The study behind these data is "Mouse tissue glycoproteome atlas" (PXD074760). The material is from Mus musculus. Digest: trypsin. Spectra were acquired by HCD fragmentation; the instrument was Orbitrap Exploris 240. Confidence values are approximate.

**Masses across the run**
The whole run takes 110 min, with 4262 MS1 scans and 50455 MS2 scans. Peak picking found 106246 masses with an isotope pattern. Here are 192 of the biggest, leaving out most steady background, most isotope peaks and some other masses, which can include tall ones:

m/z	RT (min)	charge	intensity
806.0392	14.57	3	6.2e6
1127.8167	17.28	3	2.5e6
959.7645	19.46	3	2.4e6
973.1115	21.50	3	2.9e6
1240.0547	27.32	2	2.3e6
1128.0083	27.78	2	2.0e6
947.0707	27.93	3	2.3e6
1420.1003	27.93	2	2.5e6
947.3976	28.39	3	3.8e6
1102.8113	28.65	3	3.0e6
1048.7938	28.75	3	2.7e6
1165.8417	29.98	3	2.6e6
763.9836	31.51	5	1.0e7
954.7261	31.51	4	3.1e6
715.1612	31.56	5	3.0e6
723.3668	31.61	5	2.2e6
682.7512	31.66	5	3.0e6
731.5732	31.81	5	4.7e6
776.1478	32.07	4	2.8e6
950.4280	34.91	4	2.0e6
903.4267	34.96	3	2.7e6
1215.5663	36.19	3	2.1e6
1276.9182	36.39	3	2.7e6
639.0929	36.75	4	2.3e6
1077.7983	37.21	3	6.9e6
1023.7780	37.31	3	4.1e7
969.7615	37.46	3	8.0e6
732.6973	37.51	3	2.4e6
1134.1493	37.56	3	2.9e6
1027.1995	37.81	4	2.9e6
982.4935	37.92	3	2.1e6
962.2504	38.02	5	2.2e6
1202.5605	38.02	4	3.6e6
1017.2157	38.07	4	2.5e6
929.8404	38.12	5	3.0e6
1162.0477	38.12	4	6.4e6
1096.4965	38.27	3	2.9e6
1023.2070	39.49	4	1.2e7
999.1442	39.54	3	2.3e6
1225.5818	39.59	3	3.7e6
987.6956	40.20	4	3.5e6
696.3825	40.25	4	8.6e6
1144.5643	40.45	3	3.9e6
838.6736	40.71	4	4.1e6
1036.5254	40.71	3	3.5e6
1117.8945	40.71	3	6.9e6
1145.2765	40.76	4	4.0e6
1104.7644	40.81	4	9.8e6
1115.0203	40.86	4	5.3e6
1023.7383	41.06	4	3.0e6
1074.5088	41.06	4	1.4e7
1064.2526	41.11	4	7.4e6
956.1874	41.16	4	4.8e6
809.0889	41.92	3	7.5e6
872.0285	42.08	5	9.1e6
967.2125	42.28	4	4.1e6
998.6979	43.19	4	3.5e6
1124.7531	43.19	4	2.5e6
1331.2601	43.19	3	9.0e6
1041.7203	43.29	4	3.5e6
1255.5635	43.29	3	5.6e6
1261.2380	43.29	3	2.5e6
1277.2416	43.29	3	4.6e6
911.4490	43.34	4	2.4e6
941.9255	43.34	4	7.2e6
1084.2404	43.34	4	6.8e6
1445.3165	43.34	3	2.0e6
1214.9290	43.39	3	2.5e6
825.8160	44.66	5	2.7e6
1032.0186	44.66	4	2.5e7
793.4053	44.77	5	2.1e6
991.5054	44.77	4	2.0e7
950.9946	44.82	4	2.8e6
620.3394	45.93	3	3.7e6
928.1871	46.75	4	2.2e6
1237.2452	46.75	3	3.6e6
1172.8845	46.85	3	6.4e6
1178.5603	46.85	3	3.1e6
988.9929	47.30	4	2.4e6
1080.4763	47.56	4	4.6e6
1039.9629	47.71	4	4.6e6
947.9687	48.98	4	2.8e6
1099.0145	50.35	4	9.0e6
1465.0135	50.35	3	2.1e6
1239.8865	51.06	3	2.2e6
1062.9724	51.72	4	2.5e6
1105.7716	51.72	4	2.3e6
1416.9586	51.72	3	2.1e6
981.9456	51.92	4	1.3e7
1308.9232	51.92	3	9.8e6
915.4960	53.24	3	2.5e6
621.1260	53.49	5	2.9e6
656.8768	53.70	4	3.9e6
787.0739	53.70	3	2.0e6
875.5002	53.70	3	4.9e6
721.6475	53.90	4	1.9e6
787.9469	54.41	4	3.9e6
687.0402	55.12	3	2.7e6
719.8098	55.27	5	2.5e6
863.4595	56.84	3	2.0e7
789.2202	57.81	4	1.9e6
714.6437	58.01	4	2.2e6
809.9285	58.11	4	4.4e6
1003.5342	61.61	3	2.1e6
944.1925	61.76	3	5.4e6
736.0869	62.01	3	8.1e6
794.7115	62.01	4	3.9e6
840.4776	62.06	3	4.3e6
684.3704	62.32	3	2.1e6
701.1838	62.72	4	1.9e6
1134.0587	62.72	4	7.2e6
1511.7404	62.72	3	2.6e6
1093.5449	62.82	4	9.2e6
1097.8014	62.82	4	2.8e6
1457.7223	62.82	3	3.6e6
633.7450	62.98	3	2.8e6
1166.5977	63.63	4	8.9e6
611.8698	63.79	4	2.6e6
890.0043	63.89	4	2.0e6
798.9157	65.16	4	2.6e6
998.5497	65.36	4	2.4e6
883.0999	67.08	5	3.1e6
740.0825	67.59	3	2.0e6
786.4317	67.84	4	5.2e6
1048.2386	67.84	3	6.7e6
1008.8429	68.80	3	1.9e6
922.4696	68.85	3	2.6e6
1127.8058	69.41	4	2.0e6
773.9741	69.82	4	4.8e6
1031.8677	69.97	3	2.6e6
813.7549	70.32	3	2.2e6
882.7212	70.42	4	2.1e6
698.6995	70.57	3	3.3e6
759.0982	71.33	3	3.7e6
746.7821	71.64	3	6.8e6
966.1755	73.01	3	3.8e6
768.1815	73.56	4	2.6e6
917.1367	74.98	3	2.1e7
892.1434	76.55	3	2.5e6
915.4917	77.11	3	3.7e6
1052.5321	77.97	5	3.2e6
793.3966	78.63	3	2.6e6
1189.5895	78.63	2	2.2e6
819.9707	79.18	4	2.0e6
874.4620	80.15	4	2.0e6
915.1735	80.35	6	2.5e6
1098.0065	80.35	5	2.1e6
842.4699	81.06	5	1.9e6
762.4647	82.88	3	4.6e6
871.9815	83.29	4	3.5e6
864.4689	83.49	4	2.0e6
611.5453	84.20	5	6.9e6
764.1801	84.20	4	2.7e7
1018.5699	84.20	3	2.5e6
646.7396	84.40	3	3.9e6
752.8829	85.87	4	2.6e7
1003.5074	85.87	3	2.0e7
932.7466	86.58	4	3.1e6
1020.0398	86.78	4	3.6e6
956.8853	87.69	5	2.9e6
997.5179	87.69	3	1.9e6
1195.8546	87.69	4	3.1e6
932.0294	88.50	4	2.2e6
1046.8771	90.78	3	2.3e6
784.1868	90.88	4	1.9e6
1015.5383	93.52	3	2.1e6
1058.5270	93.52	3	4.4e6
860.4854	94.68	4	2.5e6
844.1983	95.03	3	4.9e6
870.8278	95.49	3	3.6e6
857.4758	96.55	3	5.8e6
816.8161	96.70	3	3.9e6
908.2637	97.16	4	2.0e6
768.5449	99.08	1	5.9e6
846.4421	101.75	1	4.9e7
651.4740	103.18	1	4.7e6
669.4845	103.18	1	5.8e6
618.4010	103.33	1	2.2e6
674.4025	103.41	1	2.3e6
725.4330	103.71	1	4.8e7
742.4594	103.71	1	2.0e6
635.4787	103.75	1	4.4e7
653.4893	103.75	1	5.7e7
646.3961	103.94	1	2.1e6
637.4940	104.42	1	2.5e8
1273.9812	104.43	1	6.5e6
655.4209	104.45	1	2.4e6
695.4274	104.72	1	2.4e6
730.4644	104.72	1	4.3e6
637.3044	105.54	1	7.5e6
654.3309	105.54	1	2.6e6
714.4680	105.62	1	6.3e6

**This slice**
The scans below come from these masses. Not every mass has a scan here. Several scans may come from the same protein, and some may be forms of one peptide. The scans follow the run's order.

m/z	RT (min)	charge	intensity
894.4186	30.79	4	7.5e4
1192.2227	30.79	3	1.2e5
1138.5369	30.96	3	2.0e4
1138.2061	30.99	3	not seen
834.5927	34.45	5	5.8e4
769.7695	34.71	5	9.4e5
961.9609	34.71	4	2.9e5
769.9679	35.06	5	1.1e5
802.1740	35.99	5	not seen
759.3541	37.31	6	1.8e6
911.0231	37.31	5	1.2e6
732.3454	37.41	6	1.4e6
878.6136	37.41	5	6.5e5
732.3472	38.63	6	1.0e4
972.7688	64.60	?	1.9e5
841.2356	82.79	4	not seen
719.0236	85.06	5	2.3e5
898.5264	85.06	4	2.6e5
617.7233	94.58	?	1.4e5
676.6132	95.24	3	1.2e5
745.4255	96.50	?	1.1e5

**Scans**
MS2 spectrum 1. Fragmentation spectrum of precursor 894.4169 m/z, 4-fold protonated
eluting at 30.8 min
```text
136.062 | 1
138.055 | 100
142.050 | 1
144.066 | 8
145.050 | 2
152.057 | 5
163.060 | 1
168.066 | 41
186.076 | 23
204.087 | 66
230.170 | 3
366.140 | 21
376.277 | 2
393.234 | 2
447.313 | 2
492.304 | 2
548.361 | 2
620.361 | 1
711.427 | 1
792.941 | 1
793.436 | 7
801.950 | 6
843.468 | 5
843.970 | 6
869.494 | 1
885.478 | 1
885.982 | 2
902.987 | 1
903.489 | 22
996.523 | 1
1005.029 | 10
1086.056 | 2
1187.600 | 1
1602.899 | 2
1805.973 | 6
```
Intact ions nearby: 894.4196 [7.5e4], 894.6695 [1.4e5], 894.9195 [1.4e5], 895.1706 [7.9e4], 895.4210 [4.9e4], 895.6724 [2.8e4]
Labelled peaks:
138.055	HexNAc fragment
144.066	HexNAc fragment
168.066	HexNAc-2H2O
186.076	HexNAc-H2O
204.087	HexNAc
230.170	tag ion
366.140	HexHexNAc
376.277	y1
393.234	b1
447.313	y2
492.304	b2
548.361	y3
620.361	b3
711.427	y4
801.950	Y0^2+
869.494	y6
903.489	Y1^2+
1005.029	Y2^2+
1086.056	Y3^2+
1602.899	Y0
1805.973	Y1
Candidates:
  (+229.16)-YVQNGTYTAK(+229.16) carrying about 1972 Da of N-glycan of unsettled composition (0.90)
Protein: Desmoglein-2 (Dsg2, O55111)

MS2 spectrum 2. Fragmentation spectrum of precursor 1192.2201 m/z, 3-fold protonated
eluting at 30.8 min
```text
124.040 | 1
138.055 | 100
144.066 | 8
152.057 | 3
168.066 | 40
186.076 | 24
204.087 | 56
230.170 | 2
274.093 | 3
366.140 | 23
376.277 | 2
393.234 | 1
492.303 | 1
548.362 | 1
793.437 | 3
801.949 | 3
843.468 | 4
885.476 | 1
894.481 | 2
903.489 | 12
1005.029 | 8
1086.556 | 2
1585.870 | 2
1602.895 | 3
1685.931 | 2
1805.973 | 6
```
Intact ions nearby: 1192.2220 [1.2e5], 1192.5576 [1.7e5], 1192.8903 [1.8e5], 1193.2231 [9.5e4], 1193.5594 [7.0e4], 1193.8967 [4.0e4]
Labelled peaks:
138.055	HexNAc fragment
144.066	HexNAc fragment
168.066	HexNAc-2H2O
186.076	HexNAc-H2O
204.087	HexNAc
230.170	tag ion
366.140	HexHexNAc
376.277	y1
393.234	b1
492.303	b2
548.362	y3
801.949	Y0^2+
903.489	Y1^2+
1005.029	Y2^2+
1602.895	Y0
1805.973	Y1
Candidates:
  (+229.16)-YVQNGTYTAK(+229.16) with an N-glycan of about 1972 Da, composition not settled (0.90)
Protein: Desmoglein-2 (Dsg2, O55111)

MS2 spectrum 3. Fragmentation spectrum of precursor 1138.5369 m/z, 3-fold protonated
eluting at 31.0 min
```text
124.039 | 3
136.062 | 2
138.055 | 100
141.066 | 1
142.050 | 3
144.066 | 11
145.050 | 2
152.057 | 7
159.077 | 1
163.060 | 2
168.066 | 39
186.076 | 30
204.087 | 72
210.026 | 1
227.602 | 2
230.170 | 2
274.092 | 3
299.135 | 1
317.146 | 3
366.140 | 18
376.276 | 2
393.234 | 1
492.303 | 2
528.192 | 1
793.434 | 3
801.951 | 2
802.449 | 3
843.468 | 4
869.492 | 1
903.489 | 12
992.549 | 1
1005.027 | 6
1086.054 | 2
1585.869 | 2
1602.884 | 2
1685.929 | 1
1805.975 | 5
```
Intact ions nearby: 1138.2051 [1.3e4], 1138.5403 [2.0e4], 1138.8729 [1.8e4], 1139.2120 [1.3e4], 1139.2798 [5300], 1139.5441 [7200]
Labelled peaks:
138.055	HexNAc fragment
141.066	int(GT-H2O)
144.066	HexNAc fragment
159.077	int(GT)
168.066	HexNAc-2H2O
186.076	HexNAc-H2O
204.087	HexNAc
230.170	tag ion
366.140	HexHexNAc
376.276	y1
393.234	b1
492.303	b2
528.192	Hex2HexNAc
801.951	Y0^2+
802.449	Y0^2+ iso1
869.492	y6
903.489	Y1^2+
1005.027	Y2^2+
1086.054	Y3^2+
1602.884	Y0
1805.975	Y1
Candidates:
  (+229.16)-YVQNGTYTAK(+229.16) carrying about 1810 Da of N-glycan of unsettled composition, taking the precursor as the M+1 isotope peak (0.90)
Protein: Desmoglein-2 (Dsg2, O55111)

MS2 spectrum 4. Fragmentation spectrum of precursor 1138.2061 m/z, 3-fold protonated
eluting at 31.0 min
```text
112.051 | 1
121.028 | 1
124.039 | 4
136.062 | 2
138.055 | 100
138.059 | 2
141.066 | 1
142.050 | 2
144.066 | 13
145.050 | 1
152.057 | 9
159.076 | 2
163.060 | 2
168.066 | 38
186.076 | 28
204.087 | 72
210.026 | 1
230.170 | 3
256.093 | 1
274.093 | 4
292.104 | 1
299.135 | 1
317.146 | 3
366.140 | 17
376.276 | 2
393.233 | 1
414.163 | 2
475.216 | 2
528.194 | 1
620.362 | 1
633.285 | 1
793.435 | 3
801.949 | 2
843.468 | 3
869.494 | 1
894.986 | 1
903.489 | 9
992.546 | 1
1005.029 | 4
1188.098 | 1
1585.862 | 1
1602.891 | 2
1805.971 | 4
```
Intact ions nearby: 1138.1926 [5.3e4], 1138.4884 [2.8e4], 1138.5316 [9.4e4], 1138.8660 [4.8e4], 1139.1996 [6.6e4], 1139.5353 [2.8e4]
Labelled peaks:
138.055	HexNAc fragment
141.066	int(GT-H2O)
144.066	HexNAc fragment
159.076	int(GT)
168.066	HexNAc-2H2O
186.076	HexNAc-H2O
204.087	HexNAc
230.170	tag ion
366.140	HexHexNAc
376.276	y1
393.233	b1
528.194	Hex2HexNAc
620.362	b3
801.949	Y0^2+
869.494	y6
903.489	Y1^2+
1005.029	Y2^2+
1602.891	Y0
1805.971	Y1
Candidates:
  (+229.16)-YVQNGTYTAK(+229.16) carrying about 1810 Da of N-glycan of unsettled composition (0.90)
Protein: Desmoglein-2 (Dsg2, O55111)

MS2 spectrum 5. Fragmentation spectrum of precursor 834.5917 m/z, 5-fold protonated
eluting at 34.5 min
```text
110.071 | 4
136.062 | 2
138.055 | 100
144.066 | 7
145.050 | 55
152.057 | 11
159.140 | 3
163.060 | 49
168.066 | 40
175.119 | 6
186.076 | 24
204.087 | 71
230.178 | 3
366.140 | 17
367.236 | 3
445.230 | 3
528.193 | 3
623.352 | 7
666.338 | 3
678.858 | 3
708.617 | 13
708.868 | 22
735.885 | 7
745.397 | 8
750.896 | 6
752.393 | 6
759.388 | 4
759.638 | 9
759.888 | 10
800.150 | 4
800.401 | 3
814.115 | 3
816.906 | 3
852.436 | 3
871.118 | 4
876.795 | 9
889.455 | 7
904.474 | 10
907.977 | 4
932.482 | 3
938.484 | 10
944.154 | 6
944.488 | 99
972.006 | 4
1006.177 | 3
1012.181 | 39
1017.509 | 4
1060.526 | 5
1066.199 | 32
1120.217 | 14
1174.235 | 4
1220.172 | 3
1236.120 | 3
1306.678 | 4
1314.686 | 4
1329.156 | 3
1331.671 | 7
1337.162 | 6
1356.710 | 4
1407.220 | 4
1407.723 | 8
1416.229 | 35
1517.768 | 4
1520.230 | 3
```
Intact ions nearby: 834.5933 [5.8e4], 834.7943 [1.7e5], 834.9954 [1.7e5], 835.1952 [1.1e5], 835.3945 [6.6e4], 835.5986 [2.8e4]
Labelled peaks:
110.071	imm(H)
138.055	HexNAc fragment
144.066	HexNAc fragment
168.066	HexNAc-2H2O
175.119	y1
186.076	HexNAc-H2O
204.087	HexNAc
366.140	HexHexNAc
445.230	y7^2+
528.193	Hex2HexNAc
623.352	y5
666.338	y11^2+
708.617	Y1^4+
708.868	Y1^4+ iso1
752.393	y6
759.388	Y2^4+
759.638	Y2^4+ iso1
759.888	Y2^4+ iso2
876.795	Y0^3+
889.455	y7
944.488	y14-NH3^2+
1012.181	Y2^3+
1017.509	y8
1066.199	Y3^3+
1120.217	Y4^3+
1174.235	Y5^3+
1314.686	Y0^2+
1331.671	y11
1416.229	Y1^2+
1517.768	Y2^2+
Candidates:
  (+229.16)-HENNTK(+229.16)DNSIQHEFSLTR carrying about 1541 Da of N-glycan of unsettled composition (0.90)
Protein: Thy-1 membrane glycoprotein (Thy1, P01831)

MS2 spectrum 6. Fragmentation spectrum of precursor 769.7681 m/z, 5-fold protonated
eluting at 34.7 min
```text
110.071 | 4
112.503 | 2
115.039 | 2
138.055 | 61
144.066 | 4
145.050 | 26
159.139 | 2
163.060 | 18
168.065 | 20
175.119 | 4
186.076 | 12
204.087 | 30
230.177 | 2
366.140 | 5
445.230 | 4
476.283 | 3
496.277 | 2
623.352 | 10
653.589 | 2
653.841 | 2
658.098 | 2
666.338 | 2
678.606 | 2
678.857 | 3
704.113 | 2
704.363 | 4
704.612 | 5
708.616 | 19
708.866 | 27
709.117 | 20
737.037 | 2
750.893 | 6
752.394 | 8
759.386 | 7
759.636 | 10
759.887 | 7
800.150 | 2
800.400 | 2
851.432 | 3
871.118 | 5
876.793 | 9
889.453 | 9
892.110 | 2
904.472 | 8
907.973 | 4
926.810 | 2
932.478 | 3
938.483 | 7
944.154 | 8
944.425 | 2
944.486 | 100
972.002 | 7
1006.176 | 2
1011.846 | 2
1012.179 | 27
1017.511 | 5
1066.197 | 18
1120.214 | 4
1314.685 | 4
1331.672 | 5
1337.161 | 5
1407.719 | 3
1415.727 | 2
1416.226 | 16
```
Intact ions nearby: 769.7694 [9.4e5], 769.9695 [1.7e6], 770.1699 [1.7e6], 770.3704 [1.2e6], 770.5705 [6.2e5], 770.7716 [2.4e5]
Labelled peaks:
110.071	imm(H)
138.055	HexNAc fragment
144.066	HexNAc fragment
168.065	HexNAc-2H2O
175.119	y1
186.076	HexNAc-H2O
204.087	HexNAc
366.140	HexHexNAc
445.230	y7^2+
476.283	y4
496.277	b2
623.352	y5
666.338	y11^2+
708.616	Y1^4+
708.866	Y1^4+ iso1
709.117	Y1^4+ iso2
752.394	y6
759.386	Y2^4+
759.636	Y2^4+ iso1
759.887	Y2^4+ iso2
876.793	Y0^3+
889.453	y7
944.486	y14-NH3^2+
1012.179	Y2^3+
1017.511	y8
1066.197	Y3^3+
1120.214	Y4^3+
1314.685	Y0^2+
1331.672	y11
1416.226	Y1^2+
Candidates:
  (+229.16)-HENNTK(+229.16)DNSIQHEFSLTR carrying about 1216 Da of N-glycan of unsettled composition (0.90)
Protein: Thy-1 membrane glycoprotein (Thy1, P01831)

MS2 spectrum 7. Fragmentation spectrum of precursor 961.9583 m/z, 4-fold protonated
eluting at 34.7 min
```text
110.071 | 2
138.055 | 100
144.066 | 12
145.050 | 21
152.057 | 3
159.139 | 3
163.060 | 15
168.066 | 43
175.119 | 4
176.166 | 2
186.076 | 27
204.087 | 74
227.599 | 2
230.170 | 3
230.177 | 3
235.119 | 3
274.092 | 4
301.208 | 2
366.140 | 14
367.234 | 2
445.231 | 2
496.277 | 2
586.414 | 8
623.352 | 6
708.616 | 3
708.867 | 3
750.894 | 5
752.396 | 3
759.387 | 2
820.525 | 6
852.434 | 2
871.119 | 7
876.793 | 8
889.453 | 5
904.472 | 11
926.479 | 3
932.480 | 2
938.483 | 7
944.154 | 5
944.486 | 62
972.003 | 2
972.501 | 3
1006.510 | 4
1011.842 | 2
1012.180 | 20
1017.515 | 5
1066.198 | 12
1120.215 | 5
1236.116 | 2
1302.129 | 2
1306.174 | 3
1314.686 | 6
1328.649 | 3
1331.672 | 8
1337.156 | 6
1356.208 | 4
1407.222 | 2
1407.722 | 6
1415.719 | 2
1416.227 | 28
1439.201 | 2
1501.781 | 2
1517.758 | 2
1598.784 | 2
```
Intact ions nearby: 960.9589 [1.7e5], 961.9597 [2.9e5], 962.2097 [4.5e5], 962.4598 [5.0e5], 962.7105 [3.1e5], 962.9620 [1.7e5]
Labelled peaks:
110.071	imm(H)
138.055	HexNAc fragment
144.066	HexNAc fragment
168.066	HexNAc-2H2O
175.119	y1
186.076	HexNAc-H2O
204.087	HexNAc
230.170	tag ion
366.140	HexHexNAc
367.234	b1
445.231	y7^2+
496.277	b2
623.352	y5
708.616	Y1^4+
708.867	Y1^4+ iso1
752.396	y6
759.387	Y2^4+
876.793	Y0^3+
889.453	y7
944.486	y14-NH3^2+
1012.180	Y2^3+
1017.515	y8
1066.198	Y3^3+
1120.215	Y4^3+
1314.686	Y0^2+
1331.672	y11
1416.227	Y1^2+
1517.758	Y2^2+
1598.784	Y3^2+
Candidates:
  (+229.16)-HENNTK(+229.16)DNSIQHEFSLTR plus an N-glycan near 1216 Da; its composition is open (0.90)
Protein: Thy-1 membrane glycoprotein (Thy1, P01831)

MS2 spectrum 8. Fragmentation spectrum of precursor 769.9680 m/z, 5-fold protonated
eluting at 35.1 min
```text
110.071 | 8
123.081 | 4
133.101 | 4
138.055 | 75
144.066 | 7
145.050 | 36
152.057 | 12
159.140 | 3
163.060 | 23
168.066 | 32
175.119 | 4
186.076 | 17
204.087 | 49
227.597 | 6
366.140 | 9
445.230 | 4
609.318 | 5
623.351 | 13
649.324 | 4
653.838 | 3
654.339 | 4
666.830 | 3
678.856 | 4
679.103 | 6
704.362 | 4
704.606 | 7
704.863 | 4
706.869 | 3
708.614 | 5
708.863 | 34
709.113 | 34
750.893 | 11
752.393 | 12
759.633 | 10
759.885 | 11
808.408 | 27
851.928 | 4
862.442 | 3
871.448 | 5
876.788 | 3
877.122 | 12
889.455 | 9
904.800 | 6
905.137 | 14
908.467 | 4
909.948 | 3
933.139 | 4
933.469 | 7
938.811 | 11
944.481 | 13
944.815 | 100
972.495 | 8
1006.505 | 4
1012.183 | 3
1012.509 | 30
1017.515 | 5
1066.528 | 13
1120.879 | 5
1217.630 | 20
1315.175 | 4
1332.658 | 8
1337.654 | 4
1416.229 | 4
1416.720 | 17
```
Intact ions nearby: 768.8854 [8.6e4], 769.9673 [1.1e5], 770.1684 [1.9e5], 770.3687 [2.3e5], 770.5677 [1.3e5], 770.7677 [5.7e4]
Labelled peaks:
110.071	imm(H)
138.055	HexNAc fragment
144.066	HexNAc fragment
168.066	HexNAc-2H2O
175.119	y1
186.076	HexNAc-H2O
204.087	HexNAc
366.140	HexHexNAc
445.230	y7^2+
609.318	y10^2+
623.351	y5
708.614	Y1^4+
752.393	y6
871.448	y7-H2O
876.788	Y0^3+
889.455	y7
1012.183	Y2^3+
1017.515	y8
1217.630	y10
1416.229	Y1^2+
Candidates:
  (+229.16)-HENNTK(+229.16)DNSIQHEFSLTR carrying about 1216 Da of N-glycan of unsettled composition, taking the precursor as the M+1 isotope peak (0.90)
Protein: Thy-1 membrane glycoprotein (Thy1, P01831)

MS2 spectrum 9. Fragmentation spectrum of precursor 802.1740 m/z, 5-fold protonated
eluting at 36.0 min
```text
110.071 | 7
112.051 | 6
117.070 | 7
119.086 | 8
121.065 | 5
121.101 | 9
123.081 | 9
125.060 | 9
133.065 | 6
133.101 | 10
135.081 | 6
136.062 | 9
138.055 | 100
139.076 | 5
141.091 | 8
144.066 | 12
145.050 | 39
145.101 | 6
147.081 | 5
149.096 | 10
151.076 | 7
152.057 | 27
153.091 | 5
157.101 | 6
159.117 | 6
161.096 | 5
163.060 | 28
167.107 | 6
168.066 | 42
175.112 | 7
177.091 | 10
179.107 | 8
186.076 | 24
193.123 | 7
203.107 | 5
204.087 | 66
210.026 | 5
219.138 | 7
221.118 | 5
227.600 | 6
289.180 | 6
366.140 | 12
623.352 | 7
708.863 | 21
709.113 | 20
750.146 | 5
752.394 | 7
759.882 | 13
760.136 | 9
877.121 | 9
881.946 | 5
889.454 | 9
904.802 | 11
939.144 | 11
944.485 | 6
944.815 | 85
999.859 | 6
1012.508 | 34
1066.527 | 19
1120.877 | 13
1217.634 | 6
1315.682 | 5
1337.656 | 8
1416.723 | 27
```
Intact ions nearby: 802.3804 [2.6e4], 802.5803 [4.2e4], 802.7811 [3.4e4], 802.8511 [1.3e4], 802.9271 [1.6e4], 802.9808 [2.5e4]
Labelled peaks: nothing assigned
Candidates: no reliable match

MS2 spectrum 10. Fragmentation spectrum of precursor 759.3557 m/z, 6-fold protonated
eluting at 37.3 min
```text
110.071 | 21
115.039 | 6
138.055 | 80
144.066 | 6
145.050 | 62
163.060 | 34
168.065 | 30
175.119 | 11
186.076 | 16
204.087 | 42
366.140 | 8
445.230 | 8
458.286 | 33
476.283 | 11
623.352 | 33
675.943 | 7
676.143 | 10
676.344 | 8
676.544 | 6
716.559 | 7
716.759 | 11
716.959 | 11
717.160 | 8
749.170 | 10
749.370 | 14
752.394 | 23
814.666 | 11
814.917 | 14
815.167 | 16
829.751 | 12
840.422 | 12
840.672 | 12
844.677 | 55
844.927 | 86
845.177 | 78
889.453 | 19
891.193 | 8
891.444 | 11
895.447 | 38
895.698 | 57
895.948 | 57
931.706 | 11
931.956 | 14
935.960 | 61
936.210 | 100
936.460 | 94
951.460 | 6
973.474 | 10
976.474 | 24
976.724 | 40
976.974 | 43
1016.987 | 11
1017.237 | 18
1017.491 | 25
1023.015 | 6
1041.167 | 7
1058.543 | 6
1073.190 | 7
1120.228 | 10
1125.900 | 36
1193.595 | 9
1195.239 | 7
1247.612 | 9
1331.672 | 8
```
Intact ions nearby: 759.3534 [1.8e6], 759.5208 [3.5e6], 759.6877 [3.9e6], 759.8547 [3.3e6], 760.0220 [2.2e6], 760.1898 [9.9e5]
Labelled peaks:
110.071	imm(H)
138.055	HexNAc fragment
144.066	HexNAc fragment
168.065	HexNAc-2H2O
175.119	y1
186.076	HexNAc-H2O
204.087	HexNAc
366.140	HexHexNAc
445.230	y7^2+
458.286	b2
476.283	y4
623.352	y5
675.943	Y1^5+
676.143	Y1^5+ iso1
676.344	Y1^5+ iso2
676.544	Y1^5+ iso3
716.559	Y2^5+
716.759	Y2^5+ iso1
716.959	Y2^5+ iso2
717.160	Y2^5+ iso3
752.394	y6
844.677	Y1^4+
844.927	Y1^4+ iso1
845.177	Y1^4+ iso2
889.453	y7
895.447	Y2^4+
895.698	Y2^4+ iso1
895.948	Y2^4+ iso2
935.960	Y3^4+
936.210	Y3^4+ iso1
936.460	Y3^4+ iso2
976.474	Y4^4+
976.724	Y4^4+ iso1
976.974	Y4^4+ iso2
1016.987	Y5^4+
1017.237	Y5^4+ iso1
1017.491	Y5^4+ iso2
1058.543	y16-NH3^2+
1125.900	Y1^3+
1193.595	Y2^3+
1247.612	Y3^3+
1331.672	y11
Candidates:
  (+229.16)-LDC(+57.02)RHEN(+1378.48)NTK(+229.16)DNSIQHEFSLTR (0.90)
Protein: Thy-1 membrane glycoprotein (Thy1, P01831)

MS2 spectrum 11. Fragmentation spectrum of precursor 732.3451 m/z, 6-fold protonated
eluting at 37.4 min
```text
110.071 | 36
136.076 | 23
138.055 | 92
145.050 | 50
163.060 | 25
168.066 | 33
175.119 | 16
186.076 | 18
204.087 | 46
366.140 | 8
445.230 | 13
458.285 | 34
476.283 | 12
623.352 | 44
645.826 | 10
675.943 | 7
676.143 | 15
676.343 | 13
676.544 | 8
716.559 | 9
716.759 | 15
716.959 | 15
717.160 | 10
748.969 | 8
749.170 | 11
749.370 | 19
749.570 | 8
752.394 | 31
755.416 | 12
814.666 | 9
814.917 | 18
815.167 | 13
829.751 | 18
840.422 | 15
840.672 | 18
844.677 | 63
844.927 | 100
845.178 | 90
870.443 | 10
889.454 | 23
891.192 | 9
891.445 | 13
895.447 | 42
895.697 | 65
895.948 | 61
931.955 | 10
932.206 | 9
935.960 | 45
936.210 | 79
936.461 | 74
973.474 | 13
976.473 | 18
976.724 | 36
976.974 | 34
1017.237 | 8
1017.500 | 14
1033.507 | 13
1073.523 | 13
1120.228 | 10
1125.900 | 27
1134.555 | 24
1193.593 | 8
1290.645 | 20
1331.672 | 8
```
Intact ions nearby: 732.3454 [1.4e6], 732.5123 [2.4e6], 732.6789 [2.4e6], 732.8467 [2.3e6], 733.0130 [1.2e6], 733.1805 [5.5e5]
Labelled peaks:
110.071	imm(H)
138.055	HexNAc fragment
168.066	HexNAc-2H2O
175.119	y1
186.076	HexNAc-H2O
204.087	HexNAc
366.140	HexHexNAc
445.230	y7^2+
458.285	b2
476.283	y4
623.352	y5
675.943	Y1^5+
676.143	Y1^5+ iso1
676.343	Y1^5+ iso2
676.544	Y1^5+ iso3
716.559	Y2^5+
716.759	Y2^5+ iso1
716.959	Y2^5+ iso2
717.160	Y2^5+ iso3
748.969	Y3^5+
749.170	Y3^5+ iso1
749.370	Y3^5+ iso2
749.570	Y3^5+ iso3
752.394	y6
844.677	Y1^4+
844.927	Y1^4+ iso1
845.178	Y1^4+ iso2
889.454	y7
895.447	Y2^4+
895.697	Y2^4+ iso1
895.948	Y2^4+ iso2
935.960	Y3^4+
936.210	Y3^4+ iso1
936.461	Y3^4+ iso2
976.473	Y4^4+
976.724	Y4^4+ iso1
976.974	Y4^4+ iso2
1125.900	Y1^3+
1193.593	Y2^3+
1331.672	y11
Candidates:
  (+229.16)-LDC(+57.02)RHEN(+1216.42)NTK(+229.16)DNSIQHEFSLTR (0.90)
Protein: Thy-1 membrane glycoprotein (Thy1, P01831)

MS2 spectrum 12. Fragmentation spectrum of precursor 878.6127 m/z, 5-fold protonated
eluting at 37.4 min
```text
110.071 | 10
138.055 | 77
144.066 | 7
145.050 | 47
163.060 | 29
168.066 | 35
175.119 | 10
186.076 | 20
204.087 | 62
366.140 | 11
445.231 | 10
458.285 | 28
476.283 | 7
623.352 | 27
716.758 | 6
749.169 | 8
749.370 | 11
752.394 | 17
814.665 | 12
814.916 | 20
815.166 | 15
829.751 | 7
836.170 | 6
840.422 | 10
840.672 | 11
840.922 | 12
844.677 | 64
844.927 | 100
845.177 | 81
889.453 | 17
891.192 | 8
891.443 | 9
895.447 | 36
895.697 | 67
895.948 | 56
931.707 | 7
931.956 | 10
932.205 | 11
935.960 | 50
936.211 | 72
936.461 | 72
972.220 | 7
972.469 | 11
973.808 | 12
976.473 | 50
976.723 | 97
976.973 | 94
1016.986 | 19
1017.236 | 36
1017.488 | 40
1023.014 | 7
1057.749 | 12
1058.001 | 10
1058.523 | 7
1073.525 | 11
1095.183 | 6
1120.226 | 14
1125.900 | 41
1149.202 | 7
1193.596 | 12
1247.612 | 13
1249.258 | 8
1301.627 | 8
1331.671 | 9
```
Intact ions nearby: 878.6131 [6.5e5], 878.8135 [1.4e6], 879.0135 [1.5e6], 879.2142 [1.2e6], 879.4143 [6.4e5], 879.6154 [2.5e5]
Labelled peaks:
110.071	imm(H)
138.055	HexNAc fragment
144.066	HexNAc fragment
168.066	HexNAc-2H2O
175.119	y1
186.076	HexNAc-H2O
204.087	HexNAc
366.140	HexHexNAc
445.231	y7^2+
458.285	b2
476.283	y4
623.352	y5
752.394	y6
844.677	Y1^4+
844.927	Y1^4+ iso1
845.177	Y1^4+ iso2
889.453	y7
895.447	Y2^4+
895.697	Y2^4+ iso1
895.948	Y2^4+ iso2
935.960	Y3^4+
936.211	Y3^4+ iso1
936.461	Y3^4+ iso2
976.473	Y4^4+
976.723	Y4^4+ iso1
976.973	Y4^4+ iso2
1016.986	Y5^4+
1017.236	Y5^4+ iso1
1017.488	Y5^4+ iso2
1125.900	Y1^3+
1193.596	Y2^3+
1247.612	Y3^3+
1301.627	Y4^3+
1331.671	y11
Candidates:
  (+229.16)-LDC(+57.02)RHEN(+1216.42)NTK(+229.16)DNSIQHEFSLTR (0.90)
Protein: Thy-1 membrane glycoprotein (Thy1, P01831)

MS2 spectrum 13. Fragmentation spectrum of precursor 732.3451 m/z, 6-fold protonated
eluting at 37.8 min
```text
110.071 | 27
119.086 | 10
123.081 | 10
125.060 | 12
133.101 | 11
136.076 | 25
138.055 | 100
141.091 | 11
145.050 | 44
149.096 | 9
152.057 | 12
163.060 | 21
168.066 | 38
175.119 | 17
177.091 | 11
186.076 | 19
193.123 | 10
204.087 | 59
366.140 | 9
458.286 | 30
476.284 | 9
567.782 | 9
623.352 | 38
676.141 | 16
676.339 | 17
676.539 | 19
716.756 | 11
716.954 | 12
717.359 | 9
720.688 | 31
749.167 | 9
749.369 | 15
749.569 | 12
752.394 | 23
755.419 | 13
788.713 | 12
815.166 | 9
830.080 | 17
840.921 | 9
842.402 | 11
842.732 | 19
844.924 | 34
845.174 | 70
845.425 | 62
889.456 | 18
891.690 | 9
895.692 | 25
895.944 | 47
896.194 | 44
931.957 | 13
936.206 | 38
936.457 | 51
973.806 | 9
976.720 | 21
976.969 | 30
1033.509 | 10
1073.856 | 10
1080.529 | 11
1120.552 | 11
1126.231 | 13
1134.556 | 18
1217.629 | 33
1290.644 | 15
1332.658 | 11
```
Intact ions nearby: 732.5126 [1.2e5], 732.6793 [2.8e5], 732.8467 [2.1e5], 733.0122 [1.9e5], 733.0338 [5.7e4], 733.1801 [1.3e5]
Labelled peaks: nothing assigned
Candidates: not identified

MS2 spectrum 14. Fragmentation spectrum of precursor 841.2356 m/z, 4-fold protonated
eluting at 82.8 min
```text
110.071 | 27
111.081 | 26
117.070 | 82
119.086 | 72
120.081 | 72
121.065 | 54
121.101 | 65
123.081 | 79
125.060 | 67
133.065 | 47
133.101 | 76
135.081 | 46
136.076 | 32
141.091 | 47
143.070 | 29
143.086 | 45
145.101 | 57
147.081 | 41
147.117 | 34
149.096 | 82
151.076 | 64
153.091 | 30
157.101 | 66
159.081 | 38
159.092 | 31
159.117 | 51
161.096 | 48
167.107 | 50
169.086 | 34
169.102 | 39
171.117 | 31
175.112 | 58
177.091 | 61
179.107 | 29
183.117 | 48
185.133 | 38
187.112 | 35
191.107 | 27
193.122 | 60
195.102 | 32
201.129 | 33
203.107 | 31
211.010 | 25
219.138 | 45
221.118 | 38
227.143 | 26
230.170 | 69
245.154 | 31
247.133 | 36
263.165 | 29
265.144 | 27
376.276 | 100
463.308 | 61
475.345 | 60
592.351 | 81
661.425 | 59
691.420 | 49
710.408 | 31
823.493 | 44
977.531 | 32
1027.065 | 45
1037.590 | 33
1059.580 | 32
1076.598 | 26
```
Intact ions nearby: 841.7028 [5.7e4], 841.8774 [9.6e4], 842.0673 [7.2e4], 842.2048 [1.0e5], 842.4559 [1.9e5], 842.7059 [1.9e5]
Labelled peaks:
159.092	imm(W)
230.170	tag ion
376.276	y1
475.345	y2
661.425	y3
1059.580	b17^2+
Candidates:
  TSDRLETVILDVTK(+229.16)TESIVAATQWVK(+229.16) (0.60)
  anything else (0.40)
Protein: Retinol dehydrogenase 7 (Rdh7, O88451) (or a close relative), if the peptide is right

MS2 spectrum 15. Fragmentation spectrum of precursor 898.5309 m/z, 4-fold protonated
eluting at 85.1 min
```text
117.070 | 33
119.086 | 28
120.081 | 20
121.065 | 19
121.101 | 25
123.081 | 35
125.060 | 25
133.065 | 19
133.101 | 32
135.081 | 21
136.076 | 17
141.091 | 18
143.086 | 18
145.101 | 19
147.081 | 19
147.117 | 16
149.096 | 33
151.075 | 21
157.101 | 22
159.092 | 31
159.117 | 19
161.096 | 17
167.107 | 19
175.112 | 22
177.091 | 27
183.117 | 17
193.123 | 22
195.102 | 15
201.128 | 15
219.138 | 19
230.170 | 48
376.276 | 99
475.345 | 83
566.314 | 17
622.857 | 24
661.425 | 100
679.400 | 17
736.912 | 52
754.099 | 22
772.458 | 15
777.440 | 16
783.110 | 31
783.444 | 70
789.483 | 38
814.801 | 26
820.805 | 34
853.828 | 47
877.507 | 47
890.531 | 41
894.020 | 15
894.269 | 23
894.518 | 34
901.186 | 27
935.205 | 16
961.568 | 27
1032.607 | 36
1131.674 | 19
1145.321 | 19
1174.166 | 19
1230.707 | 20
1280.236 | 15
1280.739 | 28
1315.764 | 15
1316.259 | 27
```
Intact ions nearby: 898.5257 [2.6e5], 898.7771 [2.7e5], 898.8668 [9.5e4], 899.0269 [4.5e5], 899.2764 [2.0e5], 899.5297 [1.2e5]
Labelled peaks:
159.092	imm(W)
230.170	tag ion
376.276	y1
475.345	y2
566.314	b8^2+
622.857	b9^2+
661.425	y3
679.400	b10^2+
736.912	b11^2+
754.099	b16^3+
772.458	y4-NH3
777.440	b12-H2O^2+
783.110	b17^3+
783.444	b17^3+ iso1
789.483	y4
820.805	b18^3+
853.828	b19^3+
877.507	b20^3+
890.531	y5
894.020	precursor-H2O^4+
894.269	precursor-NH3^4+
894.518	precursor-NH3^4+ iso1
901.186	b21^3+
961.568	y6
1032.607	y7
1131.674	y8
1174.166	b17^2+
1230.707	b18^2+
1280.236	b19^2+
1280.739	b19^2+ iso1
1315.764	b20^2+
1316.259	b20^2+ iso1
Candidates:
  (+229.16)-TSDRLETVILDVTK(+229.16)TESIVAATQWVK(+229.16) (0.99)
Protein: Retinol dehydrogenase 7 (Rdh7, O88451) (or a close relative)

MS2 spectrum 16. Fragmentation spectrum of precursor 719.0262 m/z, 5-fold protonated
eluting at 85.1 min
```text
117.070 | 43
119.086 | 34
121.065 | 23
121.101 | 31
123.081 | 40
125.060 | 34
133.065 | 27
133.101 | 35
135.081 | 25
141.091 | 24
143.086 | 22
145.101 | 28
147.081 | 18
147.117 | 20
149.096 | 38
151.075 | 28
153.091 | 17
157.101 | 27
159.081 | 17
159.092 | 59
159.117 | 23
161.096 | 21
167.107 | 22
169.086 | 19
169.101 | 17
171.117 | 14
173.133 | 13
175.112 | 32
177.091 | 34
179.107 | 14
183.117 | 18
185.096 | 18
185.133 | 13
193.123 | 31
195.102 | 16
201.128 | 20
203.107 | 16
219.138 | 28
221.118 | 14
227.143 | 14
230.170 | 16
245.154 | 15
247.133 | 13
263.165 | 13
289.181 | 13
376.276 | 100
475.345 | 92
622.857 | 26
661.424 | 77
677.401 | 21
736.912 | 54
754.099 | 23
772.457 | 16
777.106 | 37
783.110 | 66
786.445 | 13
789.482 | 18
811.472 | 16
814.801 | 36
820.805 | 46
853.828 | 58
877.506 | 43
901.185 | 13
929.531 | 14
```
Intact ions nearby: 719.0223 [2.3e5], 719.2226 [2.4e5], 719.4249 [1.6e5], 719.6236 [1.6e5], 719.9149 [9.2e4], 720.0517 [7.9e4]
Same neutral mass as scan 15, in a different charge state and at about the same time. Recurring here: scan 15's b18^3+, b19^3+, b20^3+, b21^3+, y1, y2, y3 and y4.
Labelled peaks:
159.092	imm(W)
230.170	tag ion
376.276	y1
475.345	y2
622.857	b9^2+
661.424	y3
677.401	b14^3+
736.912	b11^2+
754.099	b16^3+
772.457	y4-NH3
783.110	b17^3+
786.445	b12^2+
789.482	y4
820.805	b18^3+
853.828	b19^3+
877.506	b20^3+
901.185	b21^3+
Candidates:
  (+229.16)-TSDRLETVILDVTK(+229.16)TESIVAATQWVK(+229.16) (0.99)
Protein: Retinol dehydrogenase 7 (Rdh7, O88451) (or a close relative)

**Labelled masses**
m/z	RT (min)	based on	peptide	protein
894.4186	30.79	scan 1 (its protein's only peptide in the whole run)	(+229.16)-YVQNGTYTAK(+229.16) plus an N-glycan near 1972 Da; its composition is open	Dsg2 (rests on one peptide)
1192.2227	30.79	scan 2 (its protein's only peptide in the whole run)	(+229.16)-YVQNGTYTAK(+229.16), glycosylated (about 1972 Da of glycan, composition uncertain)	Dsg2 (rests on one peptide)
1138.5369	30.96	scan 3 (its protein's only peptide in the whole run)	(+229.16)-YVQNGTYTAK(+229.16) with an N-glycan of about 1810 Da, composition not settled, taking the precursor as the M+1 isotope peak	Dsg2 (rests on one peptide)
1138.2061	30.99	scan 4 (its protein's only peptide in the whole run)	(+229.16)-YVQNGTYTAK(+229.16) carrying about 1810 Da of N-glycan of unsettled composition	Dsg2 (rests on one peptide)
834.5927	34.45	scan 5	(+229.16)-HENNTK(+229.16)DNSIQHEFSLTR carrying about 1541 Da of N-glycan of unsettled composition	Thy1
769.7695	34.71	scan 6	(+229.16)-HENNTK(+229.16)DNSIQHEFSLTR carrying about 1216 Da of N-glycan of unsettled composition	Thy1
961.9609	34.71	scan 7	(+229.16)-HENNTK(+229.16)DNSIQHEFSLTR with an N-glycan of about 1216 Da, composition not settled	Thy1
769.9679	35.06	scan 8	(+229.16)-HENNTK(+229.16)DNSIQHEFSLTR, glycosylated (about 1216 Da of glycan, composition uncertain), taking the precursor as the M+1 isotope peak	Thy1
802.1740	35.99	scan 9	unknown	-
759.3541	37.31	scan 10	(+229.16)-LDC(+57.02)RHEN(+1378.48)NTK(+229.16)DNSIQHEFSLTR	Thy1
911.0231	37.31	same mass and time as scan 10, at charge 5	(+229.16)-LDC(+57.02)RHEN(+1378.48)NTK(+229.16)DNSIQHEFSLTR	Thy1
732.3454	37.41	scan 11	(+229.16)-LDC(+57.02)RHEN(+1216.42)NTK(+229.16)DNSIQHEFSLTR	Thy1
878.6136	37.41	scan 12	(+229.16)-LDC(+57.02)RHEN(+1216.42)NTK(+229.16)DNSIQHEFSLTR	Thy1
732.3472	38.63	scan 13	unknown	-
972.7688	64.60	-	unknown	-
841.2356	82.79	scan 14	TSDRLETVILDVTK(+229.16)TESIVAATQWVK(+229.16) (uncertain)	Rdh7 (or a close relative), if the peptide is right
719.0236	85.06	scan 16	(+229.16)-TSDRLETVILDVTK(+229.16)TESIVAATQWVK(+229.16)	Rdh7 (or a close relative)
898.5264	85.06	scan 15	(+229.16)-TSDRLETVILDVTK(+229.16)TESIVAATQWVK(+229.16)	Rdh7 (or a close relative)
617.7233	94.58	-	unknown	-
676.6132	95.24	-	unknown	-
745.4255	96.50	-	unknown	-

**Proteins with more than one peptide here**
- Scans 5, 6, 7, 8, 10, 11 and 12: 2 peptides of Thy-1 membrane glycoprotein (Thy1, P01831). These scans cover residues 36-57 of its 162 residues.